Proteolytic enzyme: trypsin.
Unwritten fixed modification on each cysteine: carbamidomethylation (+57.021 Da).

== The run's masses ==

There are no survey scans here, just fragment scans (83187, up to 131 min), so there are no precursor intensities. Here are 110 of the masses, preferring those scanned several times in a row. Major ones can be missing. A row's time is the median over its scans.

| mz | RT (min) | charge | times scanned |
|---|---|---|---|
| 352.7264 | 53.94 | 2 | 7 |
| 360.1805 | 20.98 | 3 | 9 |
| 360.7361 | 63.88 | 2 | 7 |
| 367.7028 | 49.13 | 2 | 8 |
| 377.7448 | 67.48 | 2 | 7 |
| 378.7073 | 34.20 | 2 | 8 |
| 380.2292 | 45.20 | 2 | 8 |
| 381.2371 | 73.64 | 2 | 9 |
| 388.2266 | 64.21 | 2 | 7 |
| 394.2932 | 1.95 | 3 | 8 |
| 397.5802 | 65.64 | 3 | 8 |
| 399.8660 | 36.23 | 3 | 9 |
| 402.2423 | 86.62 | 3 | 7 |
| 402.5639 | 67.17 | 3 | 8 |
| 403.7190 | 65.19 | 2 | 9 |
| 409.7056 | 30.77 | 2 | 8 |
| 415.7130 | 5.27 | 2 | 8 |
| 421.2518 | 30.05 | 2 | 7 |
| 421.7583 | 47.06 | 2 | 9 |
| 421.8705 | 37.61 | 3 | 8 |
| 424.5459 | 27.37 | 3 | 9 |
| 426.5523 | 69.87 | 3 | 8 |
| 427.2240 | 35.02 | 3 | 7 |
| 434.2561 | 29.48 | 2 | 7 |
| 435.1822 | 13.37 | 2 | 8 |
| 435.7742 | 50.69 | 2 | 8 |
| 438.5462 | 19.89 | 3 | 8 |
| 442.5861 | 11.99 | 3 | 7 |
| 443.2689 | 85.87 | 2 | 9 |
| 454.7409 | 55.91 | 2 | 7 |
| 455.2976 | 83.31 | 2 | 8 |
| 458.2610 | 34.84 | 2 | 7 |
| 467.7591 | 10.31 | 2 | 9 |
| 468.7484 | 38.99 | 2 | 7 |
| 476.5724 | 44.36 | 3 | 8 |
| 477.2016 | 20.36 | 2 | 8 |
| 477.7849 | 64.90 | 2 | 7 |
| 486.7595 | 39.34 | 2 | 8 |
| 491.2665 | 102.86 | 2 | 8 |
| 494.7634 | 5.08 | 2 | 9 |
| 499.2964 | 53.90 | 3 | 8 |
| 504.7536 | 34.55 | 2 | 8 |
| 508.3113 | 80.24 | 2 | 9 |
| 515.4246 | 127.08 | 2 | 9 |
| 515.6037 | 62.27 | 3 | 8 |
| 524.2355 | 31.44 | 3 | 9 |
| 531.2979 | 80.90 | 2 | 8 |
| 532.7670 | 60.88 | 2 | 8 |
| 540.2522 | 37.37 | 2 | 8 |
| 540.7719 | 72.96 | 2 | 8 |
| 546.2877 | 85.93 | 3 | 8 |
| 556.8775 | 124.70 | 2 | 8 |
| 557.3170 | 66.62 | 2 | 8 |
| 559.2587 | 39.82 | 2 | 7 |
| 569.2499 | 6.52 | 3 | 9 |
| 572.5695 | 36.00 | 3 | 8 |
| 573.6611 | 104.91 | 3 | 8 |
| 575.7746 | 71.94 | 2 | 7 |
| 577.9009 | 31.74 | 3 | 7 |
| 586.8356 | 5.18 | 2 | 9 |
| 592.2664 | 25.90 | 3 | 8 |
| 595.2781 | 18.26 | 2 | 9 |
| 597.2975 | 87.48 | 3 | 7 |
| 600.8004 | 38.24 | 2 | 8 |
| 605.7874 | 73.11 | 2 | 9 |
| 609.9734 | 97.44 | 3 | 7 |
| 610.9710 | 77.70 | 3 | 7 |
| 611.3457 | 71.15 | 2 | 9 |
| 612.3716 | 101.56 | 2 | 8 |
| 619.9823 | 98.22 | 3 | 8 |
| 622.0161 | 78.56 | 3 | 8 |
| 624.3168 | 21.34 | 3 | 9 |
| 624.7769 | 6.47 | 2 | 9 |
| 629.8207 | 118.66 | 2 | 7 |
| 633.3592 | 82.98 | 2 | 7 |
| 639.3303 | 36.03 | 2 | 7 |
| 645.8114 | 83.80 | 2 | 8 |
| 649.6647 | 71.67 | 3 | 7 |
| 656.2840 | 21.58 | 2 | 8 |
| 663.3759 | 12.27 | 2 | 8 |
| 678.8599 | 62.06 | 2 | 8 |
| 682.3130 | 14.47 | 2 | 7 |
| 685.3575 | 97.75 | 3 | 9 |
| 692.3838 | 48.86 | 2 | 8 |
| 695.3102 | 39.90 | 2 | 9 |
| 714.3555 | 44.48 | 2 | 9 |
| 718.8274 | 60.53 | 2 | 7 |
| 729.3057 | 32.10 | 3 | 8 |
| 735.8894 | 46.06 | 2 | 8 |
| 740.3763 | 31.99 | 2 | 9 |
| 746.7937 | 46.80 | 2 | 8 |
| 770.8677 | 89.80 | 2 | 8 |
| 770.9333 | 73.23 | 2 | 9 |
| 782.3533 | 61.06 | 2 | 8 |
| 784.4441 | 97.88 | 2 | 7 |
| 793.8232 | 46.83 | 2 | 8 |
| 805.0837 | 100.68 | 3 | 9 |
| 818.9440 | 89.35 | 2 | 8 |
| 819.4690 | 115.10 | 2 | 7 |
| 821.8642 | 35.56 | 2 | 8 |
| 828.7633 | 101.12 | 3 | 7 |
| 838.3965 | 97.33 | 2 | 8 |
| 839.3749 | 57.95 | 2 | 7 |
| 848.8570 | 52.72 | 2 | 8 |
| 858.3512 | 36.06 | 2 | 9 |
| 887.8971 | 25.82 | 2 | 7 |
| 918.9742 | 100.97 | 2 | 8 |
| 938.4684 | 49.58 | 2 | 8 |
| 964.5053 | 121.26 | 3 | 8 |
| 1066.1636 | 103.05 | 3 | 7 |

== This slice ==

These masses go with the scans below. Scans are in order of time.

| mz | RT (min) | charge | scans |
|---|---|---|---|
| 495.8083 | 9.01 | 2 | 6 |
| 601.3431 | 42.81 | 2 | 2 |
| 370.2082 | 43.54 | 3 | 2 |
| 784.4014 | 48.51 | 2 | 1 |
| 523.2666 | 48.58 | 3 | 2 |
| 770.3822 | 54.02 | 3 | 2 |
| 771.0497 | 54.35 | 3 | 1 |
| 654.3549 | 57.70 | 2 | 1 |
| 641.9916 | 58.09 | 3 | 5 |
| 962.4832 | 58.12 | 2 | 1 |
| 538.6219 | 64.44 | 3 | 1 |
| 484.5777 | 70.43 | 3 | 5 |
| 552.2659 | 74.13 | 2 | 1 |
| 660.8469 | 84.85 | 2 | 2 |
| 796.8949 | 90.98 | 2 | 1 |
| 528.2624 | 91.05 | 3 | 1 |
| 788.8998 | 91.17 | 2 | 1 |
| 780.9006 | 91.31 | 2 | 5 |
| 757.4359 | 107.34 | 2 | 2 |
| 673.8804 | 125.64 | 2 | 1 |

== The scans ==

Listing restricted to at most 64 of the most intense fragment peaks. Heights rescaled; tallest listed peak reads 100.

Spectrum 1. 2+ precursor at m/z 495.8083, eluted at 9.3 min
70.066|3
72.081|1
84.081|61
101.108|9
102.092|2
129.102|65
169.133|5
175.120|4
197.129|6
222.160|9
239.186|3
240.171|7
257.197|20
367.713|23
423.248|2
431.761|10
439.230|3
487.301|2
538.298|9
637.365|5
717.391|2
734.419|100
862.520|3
Suggested sequence: KKPVVYTR (99%)
Fragment annotation:
175.120,y1
439.230,y3
538.298,y4
637.365,y5
734.419,y6
367.713,y6^2+
862.520,y7
431.761,y7^2+
257.197,b2
717.391,y6-NH3
423.248,y7-NH3^2+
239.186,b2-H2O
240.171,b2-NH3
101.108,a1
169.133,internal PV-CO
197.129,internal PV
70.066,P immonium
72.081,V immonium
84.081,K-NH3 immonium

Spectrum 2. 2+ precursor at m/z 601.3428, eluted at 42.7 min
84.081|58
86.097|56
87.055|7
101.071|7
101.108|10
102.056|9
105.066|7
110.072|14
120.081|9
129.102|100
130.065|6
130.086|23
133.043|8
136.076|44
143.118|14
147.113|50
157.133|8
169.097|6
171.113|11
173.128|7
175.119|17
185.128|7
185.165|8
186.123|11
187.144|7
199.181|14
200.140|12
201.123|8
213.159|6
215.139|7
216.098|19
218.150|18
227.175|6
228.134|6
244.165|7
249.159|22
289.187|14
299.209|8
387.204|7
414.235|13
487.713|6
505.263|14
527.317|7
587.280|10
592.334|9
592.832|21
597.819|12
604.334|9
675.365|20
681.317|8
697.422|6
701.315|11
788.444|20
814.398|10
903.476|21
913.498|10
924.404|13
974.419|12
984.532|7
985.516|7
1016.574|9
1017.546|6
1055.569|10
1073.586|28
Suggested sequence: KGIDLAVSEAAK (99%)
Fragment annotation:
147.113,y1
218.150,y2
289.187,y3
505.263,y5
604.334,y6
675.365,y7
788.444,y8
903.476,y9
1016.574,y10
1073.586,y11
186.123,b2
299.209,b3
414.235,b4
527.317,b5
697.422,b7
913.498,b9
984.532,b10
1055.569,b11
129.102,y1-H2O
130.086,y1-NH3
200.140,y2-H2O
201.123,y2-NH3
169.097,b2-NH3
101.108,a1
592.334,parent-H2O^2+
592.832,parent-NH3^2+
143.118,internal GI-CO
157.133,internal LA-CO
171.113,internal GI
185.128,internal LA
84.081,K-NH3 immonium
86.097,L/I immonium
102.056,E immonium

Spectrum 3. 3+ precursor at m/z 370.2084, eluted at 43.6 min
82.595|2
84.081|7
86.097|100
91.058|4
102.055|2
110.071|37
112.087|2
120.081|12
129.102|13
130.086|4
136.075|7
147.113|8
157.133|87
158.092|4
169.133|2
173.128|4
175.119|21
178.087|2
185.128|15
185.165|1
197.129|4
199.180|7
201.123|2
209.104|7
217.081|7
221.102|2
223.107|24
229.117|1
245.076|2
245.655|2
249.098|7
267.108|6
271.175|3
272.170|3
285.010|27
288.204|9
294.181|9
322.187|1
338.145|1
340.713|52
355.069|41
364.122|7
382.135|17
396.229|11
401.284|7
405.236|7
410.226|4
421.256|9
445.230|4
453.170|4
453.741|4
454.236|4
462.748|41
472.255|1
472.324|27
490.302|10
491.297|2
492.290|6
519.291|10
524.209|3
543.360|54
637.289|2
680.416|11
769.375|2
Suggested sequence: AIDEHAALLR (99%)
Fragment annotation:
175.119,y1
288.204,y2
401.284,y3
472.324,y4
543.360,y5
680.416,y6
340.713,y6^2+
405.236,y7^2+
462.748,y8^2+
519.291,y9^2+
185.128,b2
637.289,b6
158.092,y1-NH3
271.175,y2-NH3
396.229,y7-H2O^2+
453.741,y8-H2O^2+
454.236,y8-NH3^2+
157.133,a2
201.123,internal ID-CO
209.104,internal HA
217.081,internal DE-CO
229.117,internal ID
245.076,internal DE
249.098,internal EH-H2O
267.108,internal EH
338.145,internal EHA
364.122,internal DEH-H2O
382.135,internal DEH
453.170,internal DEHA
86.097,L/I immonium
102.055,E immonium
110.071,H immonium
112.087,R-NH3 immonium

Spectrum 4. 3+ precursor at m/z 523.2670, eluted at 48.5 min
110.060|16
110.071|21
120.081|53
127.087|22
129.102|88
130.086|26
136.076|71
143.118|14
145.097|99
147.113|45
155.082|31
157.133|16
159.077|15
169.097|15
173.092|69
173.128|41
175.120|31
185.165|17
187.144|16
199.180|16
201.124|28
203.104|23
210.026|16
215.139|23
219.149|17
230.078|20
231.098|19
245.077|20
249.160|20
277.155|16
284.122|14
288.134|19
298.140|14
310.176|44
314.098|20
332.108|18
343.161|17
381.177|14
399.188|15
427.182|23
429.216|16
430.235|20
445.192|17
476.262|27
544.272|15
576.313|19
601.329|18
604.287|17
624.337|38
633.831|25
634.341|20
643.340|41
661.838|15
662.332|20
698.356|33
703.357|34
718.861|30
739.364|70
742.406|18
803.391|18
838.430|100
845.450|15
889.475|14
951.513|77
Suggested sequence: ATEDSIIVDGKEYK (99%)
Fragment annotation:
147.113,y1
310.176,y2
624.337,y5
739.364,y6
838.430,y7
951.513,y8
476.262,y8^2+
576.313,y10^2+
633.831,y11^2+
698.356,y12^2+
173.092,b2
129.102,y1-H2O
130.086,y1-NH3
155.082,b2-H2O
284.122,b3-H2O
145.097,a2
173.128,internal SI-CO
201.124,internal SI
203.104,internal TE-CO
231.098,internal TE
245.077,internal ED
314.098,internal EDS-H2O
332.108,internal EDS
445.192,internal EDSI
136.076,Y immonium

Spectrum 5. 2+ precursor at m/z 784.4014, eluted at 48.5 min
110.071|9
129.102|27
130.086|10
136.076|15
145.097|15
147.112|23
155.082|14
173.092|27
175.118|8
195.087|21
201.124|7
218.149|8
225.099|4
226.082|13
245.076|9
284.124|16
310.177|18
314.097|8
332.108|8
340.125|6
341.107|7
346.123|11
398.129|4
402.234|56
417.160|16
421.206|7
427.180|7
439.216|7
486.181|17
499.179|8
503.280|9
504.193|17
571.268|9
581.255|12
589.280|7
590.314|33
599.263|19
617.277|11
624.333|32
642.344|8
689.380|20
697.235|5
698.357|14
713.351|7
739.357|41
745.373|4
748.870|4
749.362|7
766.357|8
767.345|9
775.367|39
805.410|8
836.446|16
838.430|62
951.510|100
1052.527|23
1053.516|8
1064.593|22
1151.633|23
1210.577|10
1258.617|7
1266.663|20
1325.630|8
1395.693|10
The same neutral mass as scan 4, at another charge and at about the same time. Shared peaks include that scan's b2, y1, y2, y5, y6, y7, y8 and y12^2+.
Suggested sequence: ATEDSIIVDGKEYK (90%)
Fragment annotation:
147.112,y1
310.177,y2
439.216,y3
624.333,y5
739.357,y6
838.430,y7
951.510,y8
1064.593,y9
1151.633,y10
1266.663,y11
1395.693,y12
698.357,y12^2+
748.870,y13^2+
173.092,b2
417.160,b4
504.193,b5
617.277,b6
1258.617,b12
129.102,y1-H2O
130.086,y1-NH3
421.206,y3-H2O
155.082,b2-H2O
284.124,b3-H2O
486.181,b5-H2O
599.263,b6-H2O
145.097,a2
589.280,a6
201.124,internal SI
245.076,internal ED
314.097,internal EDS-H2O
332.108,internal EDS
346.123,internal TED
136.076,Y immonium

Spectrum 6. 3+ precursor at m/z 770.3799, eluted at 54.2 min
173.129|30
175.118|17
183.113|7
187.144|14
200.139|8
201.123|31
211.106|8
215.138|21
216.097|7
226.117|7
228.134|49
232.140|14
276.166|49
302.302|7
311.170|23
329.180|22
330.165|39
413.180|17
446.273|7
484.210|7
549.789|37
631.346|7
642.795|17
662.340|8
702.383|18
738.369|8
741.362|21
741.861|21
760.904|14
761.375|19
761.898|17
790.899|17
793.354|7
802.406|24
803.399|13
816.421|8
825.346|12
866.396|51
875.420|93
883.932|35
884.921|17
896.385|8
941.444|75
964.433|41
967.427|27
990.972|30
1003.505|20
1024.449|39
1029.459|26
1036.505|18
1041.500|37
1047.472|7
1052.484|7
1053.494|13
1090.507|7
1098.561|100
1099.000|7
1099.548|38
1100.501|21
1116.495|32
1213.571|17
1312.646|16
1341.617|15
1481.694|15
Suggested sequence: INTVDGEVSYEVKPGTQTDTR (99%)
Fragment annotation:
175.118,y1
276.166,y2
875.420,y8
1003.505,y9
741.362,y13^2+
790.899,y14^2+
883.932,y16^2+
941.444,y17^2+
990.972,y18^2+
1041.500,y19^2+
228.134,b2
329.180,b3
211.106,b2-NH3
311.170,b3-H2O
200.139,a2
741.861,y13^2+ isotope
Another precursor seems to contribute: TVELPNNAATQGAVR (2+, m/z 770.91): b2 201.123, b3 330.165, y6 631.346, y7 702.383, y11 1098.561

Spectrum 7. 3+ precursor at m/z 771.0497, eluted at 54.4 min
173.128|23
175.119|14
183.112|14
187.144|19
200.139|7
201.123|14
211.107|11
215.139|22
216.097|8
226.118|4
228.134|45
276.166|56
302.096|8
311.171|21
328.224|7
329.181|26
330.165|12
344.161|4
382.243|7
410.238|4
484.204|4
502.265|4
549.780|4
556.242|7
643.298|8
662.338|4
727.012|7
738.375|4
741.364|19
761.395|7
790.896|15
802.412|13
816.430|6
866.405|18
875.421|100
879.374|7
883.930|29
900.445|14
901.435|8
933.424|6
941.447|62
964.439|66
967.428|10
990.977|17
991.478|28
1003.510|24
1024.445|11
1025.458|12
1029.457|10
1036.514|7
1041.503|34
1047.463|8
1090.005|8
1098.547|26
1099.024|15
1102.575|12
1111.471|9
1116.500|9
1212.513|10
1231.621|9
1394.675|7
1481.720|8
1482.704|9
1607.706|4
Suggested sequence: INTVDGEVSYEVKPGTQTDTR with an M+2 precursor (99%)
Fragment annotation:
175.119,y1
276.166,y2
875.421,y8
1003.510,y9
502.265,y9^2+
1102.575,y10
1231.621,y11
1394.675,y12
1481.720,y13
741.364,y13^2+
790.896,y14^2+
883.930,y16^2+
941.447,y17^2+
990.977,y18^2+
1041.503,y19^2+
228.134,b2
329.181,b3
1090.005,y20-NH3^2+
211.107,b2-NH3
311.171,b3-H2O
410.238,b4-H2O
900.445,b17-H2O^2+
200.139,a2
173.128,internal TV-CO
183.112,internal TV-H2O
201.123,internal TV
216.097,internal NT
302.096,internal DGE
382.243,internal VKPG
991.478,y18^2+ isotope

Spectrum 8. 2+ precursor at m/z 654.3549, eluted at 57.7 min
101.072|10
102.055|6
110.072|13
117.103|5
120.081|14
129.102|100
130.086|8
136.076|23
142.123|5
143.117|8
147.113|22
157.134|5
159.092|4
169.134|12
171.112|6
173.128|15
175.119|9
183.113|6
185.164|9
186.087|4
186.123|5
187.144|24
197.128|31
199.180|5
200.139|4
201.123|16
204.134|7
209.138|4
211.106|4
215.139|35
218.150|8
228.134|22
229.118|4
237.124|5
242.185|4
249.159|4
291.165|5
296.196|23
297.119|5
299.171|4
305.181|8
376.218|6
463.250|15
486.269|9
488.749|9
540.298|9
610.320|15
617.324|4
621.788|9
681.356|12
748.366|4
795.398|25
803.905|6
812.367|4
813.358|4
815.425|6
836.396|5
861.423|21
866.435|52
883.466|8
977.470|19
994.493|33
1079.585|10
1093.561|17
Suggested sequence: LTVQANAFSASAK (99%)
Fragment annotation:
147.113,y1
218.150,y2
305.181,y3
376.218,y4
463.250,y5
610.320,y6
681.356,y7
795.398,y8
866.435,y9
994.493,y10
1093.561,y11
215.139,b2
129.102,y1-H2O
130.086,y1-NH3
200.139,y2-H2O
201.123,y2-NH3
977.470,y10-NH3
488.749,y10-H2O^2+
197.128,b2-H2O
296.196,b3-H2O
187.144,a2
186.087,internal AN
228.134,internal VQ
299.171,internal VQA
101.072,Q immonium
120.081,F immonium

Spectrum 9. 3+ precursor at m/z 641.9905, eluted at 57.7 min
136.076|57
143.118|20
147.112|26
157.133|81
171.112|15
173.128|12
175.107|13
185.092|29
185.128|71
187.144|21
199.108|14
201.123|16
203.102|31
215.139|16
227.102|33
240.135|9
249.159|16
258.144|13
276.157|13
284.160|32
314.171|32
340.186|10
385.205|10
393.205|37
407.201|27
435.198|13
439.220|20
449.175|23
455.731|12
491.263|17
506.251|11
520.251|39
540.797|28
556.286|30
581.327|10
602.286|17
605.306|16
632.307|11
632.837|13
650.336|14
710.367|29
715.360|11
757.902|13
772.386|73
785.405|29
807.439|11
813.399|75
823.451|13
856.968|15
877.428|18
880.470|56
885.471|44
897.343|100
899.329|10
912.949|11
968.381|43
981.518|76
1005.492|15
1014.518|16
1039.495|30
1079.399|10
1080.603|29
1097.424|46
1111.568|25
Suggested sequence: VAHREGYPEIGLYYEK (99%)
Fragment annotation:
147.112,y1
276.157,y2
439.220,y3
602.286,y4
715.360,y5
772.386,y6
885.471,y7
1014.518,y8
1111.568,y9
556.286,y9^2+
877.428,y14^2+
912.949,y15^2+
171.112,b2
650.336,b6
813.399,b7
407.201,b7^2+
455.731,b8^2+
1039.495,b9
520.251,b9^2+
605.306,b11^2+
258.144,y2-H2O
143.118,a2
785.405,a7
340.186,internal PEI
136.076,Y immonium

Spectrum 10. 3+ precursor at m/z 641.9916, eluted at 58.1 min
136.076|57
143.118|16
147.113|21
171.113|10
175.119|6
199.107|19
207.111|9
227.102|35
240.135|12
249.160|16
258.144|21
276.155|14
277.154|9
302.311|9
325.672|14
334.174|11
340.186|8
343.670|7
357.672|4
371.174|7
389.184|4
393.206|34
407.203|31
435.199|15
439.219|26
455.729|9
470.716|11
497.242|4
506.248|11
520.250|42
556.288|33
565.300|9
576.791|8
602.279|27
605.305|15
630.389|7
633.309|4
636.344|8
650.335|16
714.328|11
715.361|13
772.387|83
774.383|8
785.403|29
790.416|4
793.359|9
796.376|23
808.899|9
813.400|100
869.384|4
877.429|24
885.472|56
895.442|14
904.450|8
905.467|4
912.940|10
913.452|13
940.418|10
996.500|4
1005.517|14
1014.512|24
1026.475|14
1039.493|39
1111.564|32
Same precursor as scan 9 and at about the same time. Shared peaks include that scan's y5, y6, y7, y8, y9, y9^2+, y14^2+ and y15^2+.
Suggested sequence: VAHREGYPEIGLYYEK (99%)
Fragment annotation:
147.113,y1
276.155,y2
439.219,y3
602.279,y4
715.361,y5
772.387,y6
885.472,y7
1014.512,y8
1111.564,y9
556.288,y9^2+
808.899,y13^2+
877.429,y14^2+
912.940,y15^2+
171.113,b2
650.335,b6
325.672,b6^2+
813.400,b7
407.203,b7^2+
455.729,b8^2+
1039.493,b9
520.250,b9^2+
576.791,b10^2+
605.305,b11^2+
258.144,y2-H2O
996.500,y8-H2O
633.309,b6-NH3
796.376,b7-NH3
143.118,a2
785.403,a7
199.107,internal PE-CO
227.102,internal PE
249.160,internal LY-CO
277.154,internal LY
334.174,internal GLY
340.186,internal PEI
497.242,internal GLYY
136.076,Y immonium

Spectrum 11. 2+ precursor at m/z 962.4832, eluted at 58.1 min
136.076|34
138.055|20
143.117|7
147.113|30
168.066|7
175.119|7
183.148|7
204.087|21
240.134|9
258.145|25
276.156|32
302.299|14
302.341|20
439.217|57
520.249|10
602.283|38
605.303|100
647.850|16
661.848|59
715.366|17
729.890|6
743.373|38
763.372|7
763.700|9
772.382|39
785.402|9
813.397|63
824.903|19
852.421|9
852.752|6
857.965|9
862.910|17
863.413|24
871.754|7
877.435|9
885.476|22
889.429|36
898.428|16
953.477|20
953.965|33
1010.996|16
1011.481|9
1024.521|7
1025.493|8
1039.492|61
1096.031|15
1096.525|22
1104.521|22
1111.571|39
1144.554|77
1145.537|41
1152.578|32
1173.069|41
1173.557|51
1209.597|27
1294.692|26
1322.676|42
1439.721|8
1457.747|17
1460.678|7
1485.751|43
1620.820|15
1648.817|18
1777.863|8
Same neutral mass as scan 10, in a different charge state and at about the same time. Shared peaks include that scan's y2, y3, y4, y5, y6, y7, y9 and y14^2+.
Suggested sequence: VAHREGYPEIGLYYEK (99%)
Fragment annotation:
147.113,y1
276.156,y2
439.217,y3
602.283,y4
715.366,y5
772.382,y6
885.476,y7
1111.571,y9
1460.678,y12
877.435,y14^2+
813.397,b7
1039.492,b9
520.249,b9^2+
1152.578,b10
1209.597,b11
605.303,b11^2+
1322.676,b12
661.848,b12^2+
1485.751,b13
743.373,b13^2+
1648.817,b14
824.903,b14^2+
1777.863,b15
889.429,b15^2+
258.145,y2-H2O
143.117,a2
785.402,a7
1294.692,a12
1457.747,a13
1620.820,a14
953.477,parent-H2O^2+
953.965,parent-NH3^2+
136.076,Y immonium

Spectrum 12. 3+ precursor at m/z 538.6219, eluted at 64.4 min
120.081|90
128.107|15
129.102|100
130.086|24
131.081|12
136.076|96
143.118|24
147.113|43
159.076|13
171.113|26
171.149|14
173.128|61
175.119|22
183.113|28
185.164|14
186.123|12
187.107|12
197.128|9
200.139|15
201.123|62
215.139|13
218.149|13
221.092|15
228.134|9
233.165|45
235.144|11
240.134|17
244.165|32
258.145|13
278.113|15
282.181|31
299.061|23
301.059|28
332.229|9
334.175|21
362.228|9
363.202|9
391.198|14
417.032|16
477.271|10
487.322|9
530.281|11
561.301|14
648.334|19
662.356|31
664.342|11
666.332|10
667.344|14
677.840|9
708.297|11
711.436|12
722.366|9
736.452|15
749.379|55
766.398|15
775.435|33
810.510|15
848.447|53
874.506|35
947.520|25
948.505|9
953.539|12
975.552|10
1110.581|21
Suggested sequence: IGYGLYVVTSNDGKK (99%)
Fragment annotation:
147.113,y1
332.229,y3
561.301,y5
648.334,y6
749.379,y7
848.447,y8
947.520,y9
1110.581,y10
171.113,b2
334.175,b3
391.198,b4
667.344,b6
129.102,y1-H2O
130.086,y1-NH3
143.118,a2
363.202,a4
278.113,internal GYG
136.076,Y immonium

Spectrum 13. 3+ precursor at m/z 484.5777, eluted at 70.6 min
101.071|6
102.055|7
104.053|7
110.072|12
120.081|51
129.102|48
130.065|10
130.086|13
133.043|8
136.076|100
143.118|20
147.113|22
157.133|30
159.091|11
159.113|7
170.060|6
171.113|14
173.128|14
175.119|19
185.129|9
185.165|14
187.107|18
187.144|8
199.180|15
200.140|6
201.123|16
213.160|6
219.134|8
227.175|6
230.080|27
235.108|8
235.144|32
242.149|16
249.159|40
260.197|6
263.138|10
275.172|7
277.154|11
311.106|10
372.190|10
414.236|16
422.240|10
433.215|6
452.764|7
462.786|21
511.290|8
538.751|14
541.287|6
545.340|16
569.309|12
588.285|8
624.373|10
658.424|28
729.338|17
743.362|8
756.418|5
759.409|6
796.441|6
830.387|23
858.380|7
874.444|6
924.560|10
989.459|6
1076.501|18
Suggested sequence: IYVSDDGKAHFSI (90%)
Fragment annotation:
219.134,y2
759.409,y7
874.444,y8
989.459,y9
1076.501,y10
538.751,y10^2+
588.285,y11^2+
277.154,b2
201.123,y2-H2O
249.159,a2
110.072,H immonium
120.081,F immonium
136.076,Y immonium

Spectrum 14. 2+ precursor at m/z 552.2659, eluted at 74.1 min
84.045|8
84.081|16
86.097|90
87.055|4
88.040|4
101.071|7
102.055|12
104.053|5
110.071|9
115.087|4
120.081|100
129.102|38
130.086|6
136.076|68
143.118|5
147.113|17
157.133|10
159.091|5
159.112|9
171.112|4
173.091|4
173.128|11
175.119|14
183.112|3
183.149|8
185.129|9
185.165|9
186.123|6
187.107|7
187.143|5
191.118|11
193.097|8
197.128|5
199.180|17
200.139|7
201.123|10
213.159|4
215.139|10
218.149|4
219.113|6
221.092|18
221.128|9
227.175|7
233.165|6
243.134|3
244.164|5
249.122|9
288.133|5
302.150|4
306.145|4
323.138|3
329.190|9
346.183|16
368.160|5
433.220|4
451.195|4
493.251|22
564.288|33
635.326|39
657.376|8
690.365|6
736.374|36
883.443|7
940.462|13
Suggested sequence: YGFTAAFGGGR (99%)
Fragment annotation:
175.119,y1
346.183,y4
493.251,y5
564.288,y6
635.326,y7
736.374,y8
883.443,y9
940.462,y10
221.092,b2
368.160,b3
433.220,y9-H2O^2+
451.195,b4-H2O
193.097,a2
173.091,internal TA
191.118,internal AF-CO
219.113,internal AF
221.128,internal FT-CO
249.122,internal FT
288.133,internal GFT-H2O
306.145,internal GFT
120.081,F immonium
136.076,Y immonium

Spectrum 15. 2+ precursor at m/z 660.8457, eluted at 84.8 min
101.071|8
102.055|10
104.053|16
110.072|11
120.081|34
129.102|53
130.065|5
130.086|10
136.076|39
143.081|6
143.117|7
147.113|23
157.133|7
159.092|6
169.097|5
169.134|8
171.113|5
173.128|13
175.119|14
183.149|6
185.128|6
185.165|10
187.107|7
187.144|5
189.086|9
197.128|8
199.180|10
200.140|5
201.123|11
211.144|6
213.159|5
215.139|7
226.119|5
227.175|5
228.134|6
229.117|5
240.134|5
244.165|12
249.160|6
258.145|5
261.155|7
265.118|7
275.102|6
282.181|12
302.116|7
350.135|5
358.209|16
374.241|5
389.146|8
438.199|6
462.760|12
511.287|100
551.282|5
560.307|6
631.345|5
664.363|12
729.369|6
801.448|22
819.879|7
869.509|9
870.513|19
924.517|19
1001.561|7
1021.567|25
Suggested sequence: STMSIGLADALNK (99%)
Fragment annotation:
147.113,y1
261.155,y2
374.241,y3
560.307,y5
631.345,y6
801.448,y8
1001.561,y10
189.086,b2
129.102,y1-H2O
130.086,y1-NH3
302.116,b3-H2O
389.146,b4-H2O
104.053,M immonium

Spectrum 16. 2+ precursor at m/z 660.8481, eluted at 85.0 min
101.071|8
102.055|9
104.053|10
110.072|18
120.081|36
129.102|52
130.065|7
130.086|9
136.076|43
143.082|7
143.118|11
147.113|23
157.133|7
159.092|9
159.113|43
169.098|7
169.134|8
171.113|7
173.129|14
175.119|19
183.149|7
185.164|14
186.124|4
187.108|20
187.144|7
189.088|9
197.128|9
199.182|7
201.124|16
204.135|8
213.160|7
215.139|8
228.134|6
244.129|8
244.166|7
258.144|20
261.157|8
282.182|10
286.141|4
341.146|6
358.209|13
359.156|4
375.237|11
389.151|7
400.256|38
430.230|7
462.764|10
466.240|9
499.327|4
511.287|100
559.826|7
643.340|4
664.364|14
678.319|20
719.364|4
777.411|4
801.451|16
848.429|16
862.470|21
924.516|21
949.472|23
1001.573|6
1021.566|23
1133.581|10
The same precursor as scan 15 and at about the same time. Recurring here: scan 15's b2, y1, y2, y8 and y10.
Suggested sequence: STMSIGLADALNK (90%)
Fragment annotation:
147.113,y1
261.157,y2
801.451,y8
1001.573,y10
189.088,b2
129.102,y1-H2O
130.086,y1-NH3
244.129,y2-NH3
389.151,b4-H2O
104.053,M immonium

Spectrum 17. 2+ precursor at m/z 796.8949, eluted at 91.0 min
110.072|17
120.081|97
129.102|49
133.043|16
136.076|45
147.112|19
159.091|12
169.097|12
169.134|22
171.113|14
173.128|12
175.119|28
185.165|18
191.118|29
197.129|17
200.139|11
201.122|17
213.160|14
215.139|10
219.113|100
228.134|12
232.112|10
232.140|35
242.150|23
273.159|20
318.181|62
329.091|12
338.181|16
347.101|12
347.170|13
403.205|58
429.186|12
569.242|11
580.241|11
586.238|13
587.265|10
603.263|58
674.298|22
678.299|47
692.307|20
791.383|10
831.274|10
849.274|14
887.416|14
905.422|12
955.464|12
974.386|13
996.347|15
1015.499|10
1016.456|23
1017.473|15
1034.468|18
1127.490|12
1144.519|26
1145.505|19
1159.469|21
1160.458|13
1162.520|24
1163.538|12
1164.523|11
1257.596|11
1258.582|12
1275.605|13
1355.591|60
Suggested sequence: FAVLQENVAW(diox)GNGR (85%); alternatively something unlisted (15%)
Fragment annotation:
175.119,y1
232.140,y2
403.205,y4
692.307,y6
791.383,y7
905.422,y8
1034.468,y9
1162.520,y10
1275.605,y11
219.113,b2
318.181,b3
1016.456,y9-H2O
1144.519,y10-H2O
1145.505,y10-NH3
1257.596,y11-H2O
1258.582,y11-NH3
191.118,a2
171.113,internal AV
185.165,internal VL-CO
213.160,internal VL
242.150,internal LQ
120.081,F immonium
159.091,W immonium

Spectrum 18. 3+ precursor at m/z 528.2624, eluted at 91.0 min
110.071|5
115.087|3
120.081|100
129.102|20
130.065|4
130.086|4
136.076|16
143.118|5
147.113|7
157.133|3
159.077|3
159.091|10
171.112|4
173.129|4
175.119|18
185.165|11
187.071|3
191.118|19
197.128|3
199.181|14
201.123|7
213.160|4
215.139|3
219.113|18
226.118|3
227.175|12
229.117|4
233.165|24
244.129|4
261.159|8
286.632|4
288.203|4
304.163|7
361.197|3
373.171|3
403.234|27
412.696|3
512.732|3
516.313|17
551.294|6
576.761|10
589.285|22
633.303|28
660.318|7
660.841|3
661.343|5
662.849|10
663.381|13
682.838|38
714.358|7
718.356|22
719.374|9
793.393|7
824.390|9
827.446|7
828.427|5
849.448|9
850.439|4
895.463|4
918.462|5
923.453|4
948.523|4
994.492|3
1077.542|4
Suggested sequence: FAVLQENVAWGNGR with a sodium ion in place of a proton (+21.982 Da); the site is not settled (90%)
Fragment annotation:
175.119,y1
589.285,y5
660.318,y6
512.732,y9^2+
576.761,y10^2+
633.303,y11^2+
682.838,y12^2+
718.356,y13^2+
219.113,b2
824.390,b7
923.453,b8
994.492,b9
286.632,y5-NH3^2+
191.118,a2
895.463,a8
143.118,internal AV-CO
171.112,internal AV
185.165,internal VL-CO
213.160,internal VL
120.081,F immonium
159.091,W immonium

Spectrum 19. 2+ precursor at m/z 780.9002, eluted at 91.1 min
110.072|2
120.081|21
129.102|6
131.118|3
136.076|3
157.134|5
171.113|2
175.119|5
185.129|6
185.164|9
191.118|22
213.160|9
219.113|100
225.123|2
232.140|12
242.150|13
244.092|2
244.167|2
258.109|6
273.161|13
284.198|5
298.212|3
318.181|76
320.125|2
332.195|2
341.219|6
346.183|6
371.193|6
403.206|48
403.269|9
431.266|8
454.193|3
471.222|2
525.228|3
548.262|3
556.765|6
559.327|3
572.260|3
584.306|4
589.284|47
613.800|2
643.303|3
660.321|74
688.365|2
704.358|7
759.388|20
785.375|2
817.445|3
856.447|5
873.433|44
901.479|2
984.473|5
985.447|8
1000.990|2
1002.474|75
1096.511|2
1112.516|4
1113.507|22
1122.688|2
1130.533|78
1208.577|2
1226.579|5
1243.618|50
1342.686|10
Compared with scan 18, the neutral mass is about 21.98 Da lighter. The peaks in common include that scan's b2, y1, y5 and y6. Shifted by that mass: scan 18's b8 to 901.479.
Suggested sequence: FAVLQENVAWGNGR (99%)
Fragment annotation:
175.119,y1
232.140,y2
346.183,y3
403.206,y4
589.284,y5
660.321,y6
759.388,y7
873.433,y8
1002.474,y9
1130.533,y10
1243.618,y11
1342.686,y12
219.113,b2
318.181,b3
431.266,b4
559.327,b5
688.365,b6
901.479,b8
572.260,y5-NH3
984.473,y9-H2O
985.447,y9-NH3
1112.516,y10-H2O
1113.507,y10-NH3
556.765,y10-H2O^2+
613.800,y11-NH3^2+
785.375,b7-NH3
191.118,a2
403.269,a4
171.113,internal AV
185.164,internal VL-CO
213.160,internal VL
242.150,internal LQ
244.092,internal EN
258.109,internal QE
284.198,internal AVL
341.219,internal VLQ
371.193,internal LQE
471.222,internal QENV
120.081,F immonium

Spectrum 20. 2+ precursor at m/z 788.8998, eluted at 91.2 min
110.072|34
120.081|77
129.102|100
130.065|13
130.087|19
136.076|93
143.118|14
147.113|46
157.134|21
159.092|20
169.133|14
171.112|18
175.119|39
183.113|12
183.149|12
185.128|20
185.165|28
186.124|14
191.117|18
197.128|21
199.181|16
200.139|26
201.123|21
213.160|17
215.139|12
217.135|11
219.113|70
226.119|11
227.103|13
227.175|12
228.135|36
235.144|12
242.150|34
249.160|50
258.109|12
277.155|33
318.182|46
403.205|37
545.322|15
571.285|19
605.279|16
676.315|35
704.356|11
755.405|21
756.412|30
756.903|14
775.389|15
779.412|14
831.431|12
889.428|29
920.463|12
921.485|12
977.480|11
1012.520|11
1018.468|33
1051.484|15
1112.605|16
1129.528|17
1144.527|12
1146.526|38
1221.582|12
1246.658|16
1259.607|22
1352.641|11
Relative to scan 19, this peptide measures about 16.00 Da heavier. Recurring here: that scan's b2, b3, y1 and y4. Shifted by that mass: that scan's y5 to 605.279, y6 to 676.315, y7 to 775.389, y8 to 889.428, y9 to 1018.468.
Suggested sequence: FAVLQENVAW(ox)GNGR (90%)
Fragment annotation:
175.119,y1
403.205,y4
605.279,y5
676.315,y6
775.389,y7
889.428,y8
1018.468,y9
1146.526,y10
1259.607,y11
219.113,b2
318.182,b3
191.117,a2
120.081,F immonium
159.092,W immonium

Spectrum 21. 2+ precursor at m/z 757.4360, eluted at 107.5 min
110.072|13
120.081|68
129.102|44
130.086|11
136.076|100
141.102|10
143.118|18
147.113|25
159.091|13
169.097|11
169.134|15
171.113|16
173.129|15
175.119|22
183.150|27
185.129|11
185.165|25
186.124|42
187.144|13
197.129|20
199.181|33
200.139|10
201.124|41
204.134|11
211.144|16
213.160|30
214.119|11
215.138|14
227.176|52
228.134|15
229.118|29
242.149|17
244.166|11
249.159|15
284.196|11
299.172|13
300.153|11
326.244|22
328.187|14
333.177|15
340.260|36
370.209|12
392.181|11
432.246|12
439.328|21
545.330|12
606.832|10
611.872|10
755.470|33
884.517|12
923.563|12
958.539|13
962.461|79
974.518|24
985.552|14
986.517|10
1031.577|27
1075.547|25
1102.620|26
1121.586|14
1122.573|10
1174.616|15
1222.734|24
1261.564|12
Suggested sequence: LGIQAFEPILVEGK (90%)
Fragment annotation:
147.113,y1
204.134,y2
333.177,y3
432.246,y4
545.330,y5
755.470,y7
884.517,y8
1031.577,y9
1102.620,y10
171.113,b2
284.196,b3
129.102,y1-H2O
130.086,y1-NH3
186.124,y2-H2O
606.832,y11-H2O^2+
143.118,a2
299.172,internal GIQ
326.244,internal ILV
370.209,internal GIQA
120.081,F immonium

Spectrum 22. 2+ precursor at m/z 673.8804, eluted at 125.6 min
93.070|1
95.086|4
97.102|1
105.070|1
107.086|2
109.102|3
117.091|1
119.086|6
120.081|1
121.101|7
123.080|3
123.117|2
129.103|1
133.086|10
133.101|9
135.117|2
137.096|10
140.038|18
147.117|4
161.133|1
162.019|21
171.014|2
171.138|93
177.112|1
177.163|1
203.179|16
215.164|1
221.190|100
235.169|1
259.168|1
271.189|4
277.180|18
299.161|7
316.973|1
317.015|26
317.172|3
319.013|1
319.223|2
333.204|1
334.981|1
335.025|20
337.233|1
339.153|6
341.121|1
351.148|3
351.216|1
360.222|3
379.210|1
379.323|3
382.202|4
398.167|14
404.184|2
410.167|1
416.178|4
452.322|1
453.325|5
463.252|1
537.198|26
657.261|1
Suggested sequence: not identified

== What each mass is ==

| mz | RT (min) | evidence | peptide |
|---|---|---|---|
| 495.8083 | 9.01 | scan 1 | KKPVVYTR |
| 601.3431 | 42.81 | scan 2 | KGIDLAVSEAAK |
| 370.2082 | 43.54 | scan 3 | AIDEHAALLR |
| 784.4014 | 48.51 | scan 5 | ATEDSIIVDGKEYK |
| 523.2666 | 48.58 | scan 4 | ATEDSIIVDGKEYK |
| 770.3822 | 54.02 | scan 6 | INTVDGEVSYEVKPGTQTDTR |
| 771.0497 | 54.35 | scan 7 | INTVDGEVSYEVKPGTQTDTR with an M+2 precursor |
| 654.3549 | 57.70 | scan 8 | LTVQANAFSASAK |
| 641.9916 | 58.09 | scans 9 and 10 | VAHREGYPEIGLYYEK |
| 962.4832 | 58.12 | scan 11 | VAHREGYPEIGLYYEK |
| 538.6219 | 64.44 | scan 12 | IGYGLYVVTSNDGKK |
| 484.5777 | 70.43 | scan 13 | IYVSDDGKAHFSI |
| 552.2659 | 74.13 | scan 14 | YGFTAAFGGGR |
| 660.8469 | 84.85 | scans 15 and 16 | STMSIGLADALNK |
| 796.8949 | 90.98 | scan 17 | FAVLQENVAW(diox)GNGR |
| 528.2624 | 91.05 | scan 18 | FAVLQENVAWGNGR and a sodium ion in place of a proton (+21.982 Da), position not fixed by the fragments |
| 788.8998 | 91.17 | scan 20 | FAVLQENVAW(ox)GNGR |
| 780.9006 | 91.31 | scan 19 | FAVLQENVAWGNGR |
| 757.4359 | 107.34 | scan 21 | LGIQAFEPILVEGK |
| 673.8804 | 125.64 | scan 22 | unassigned |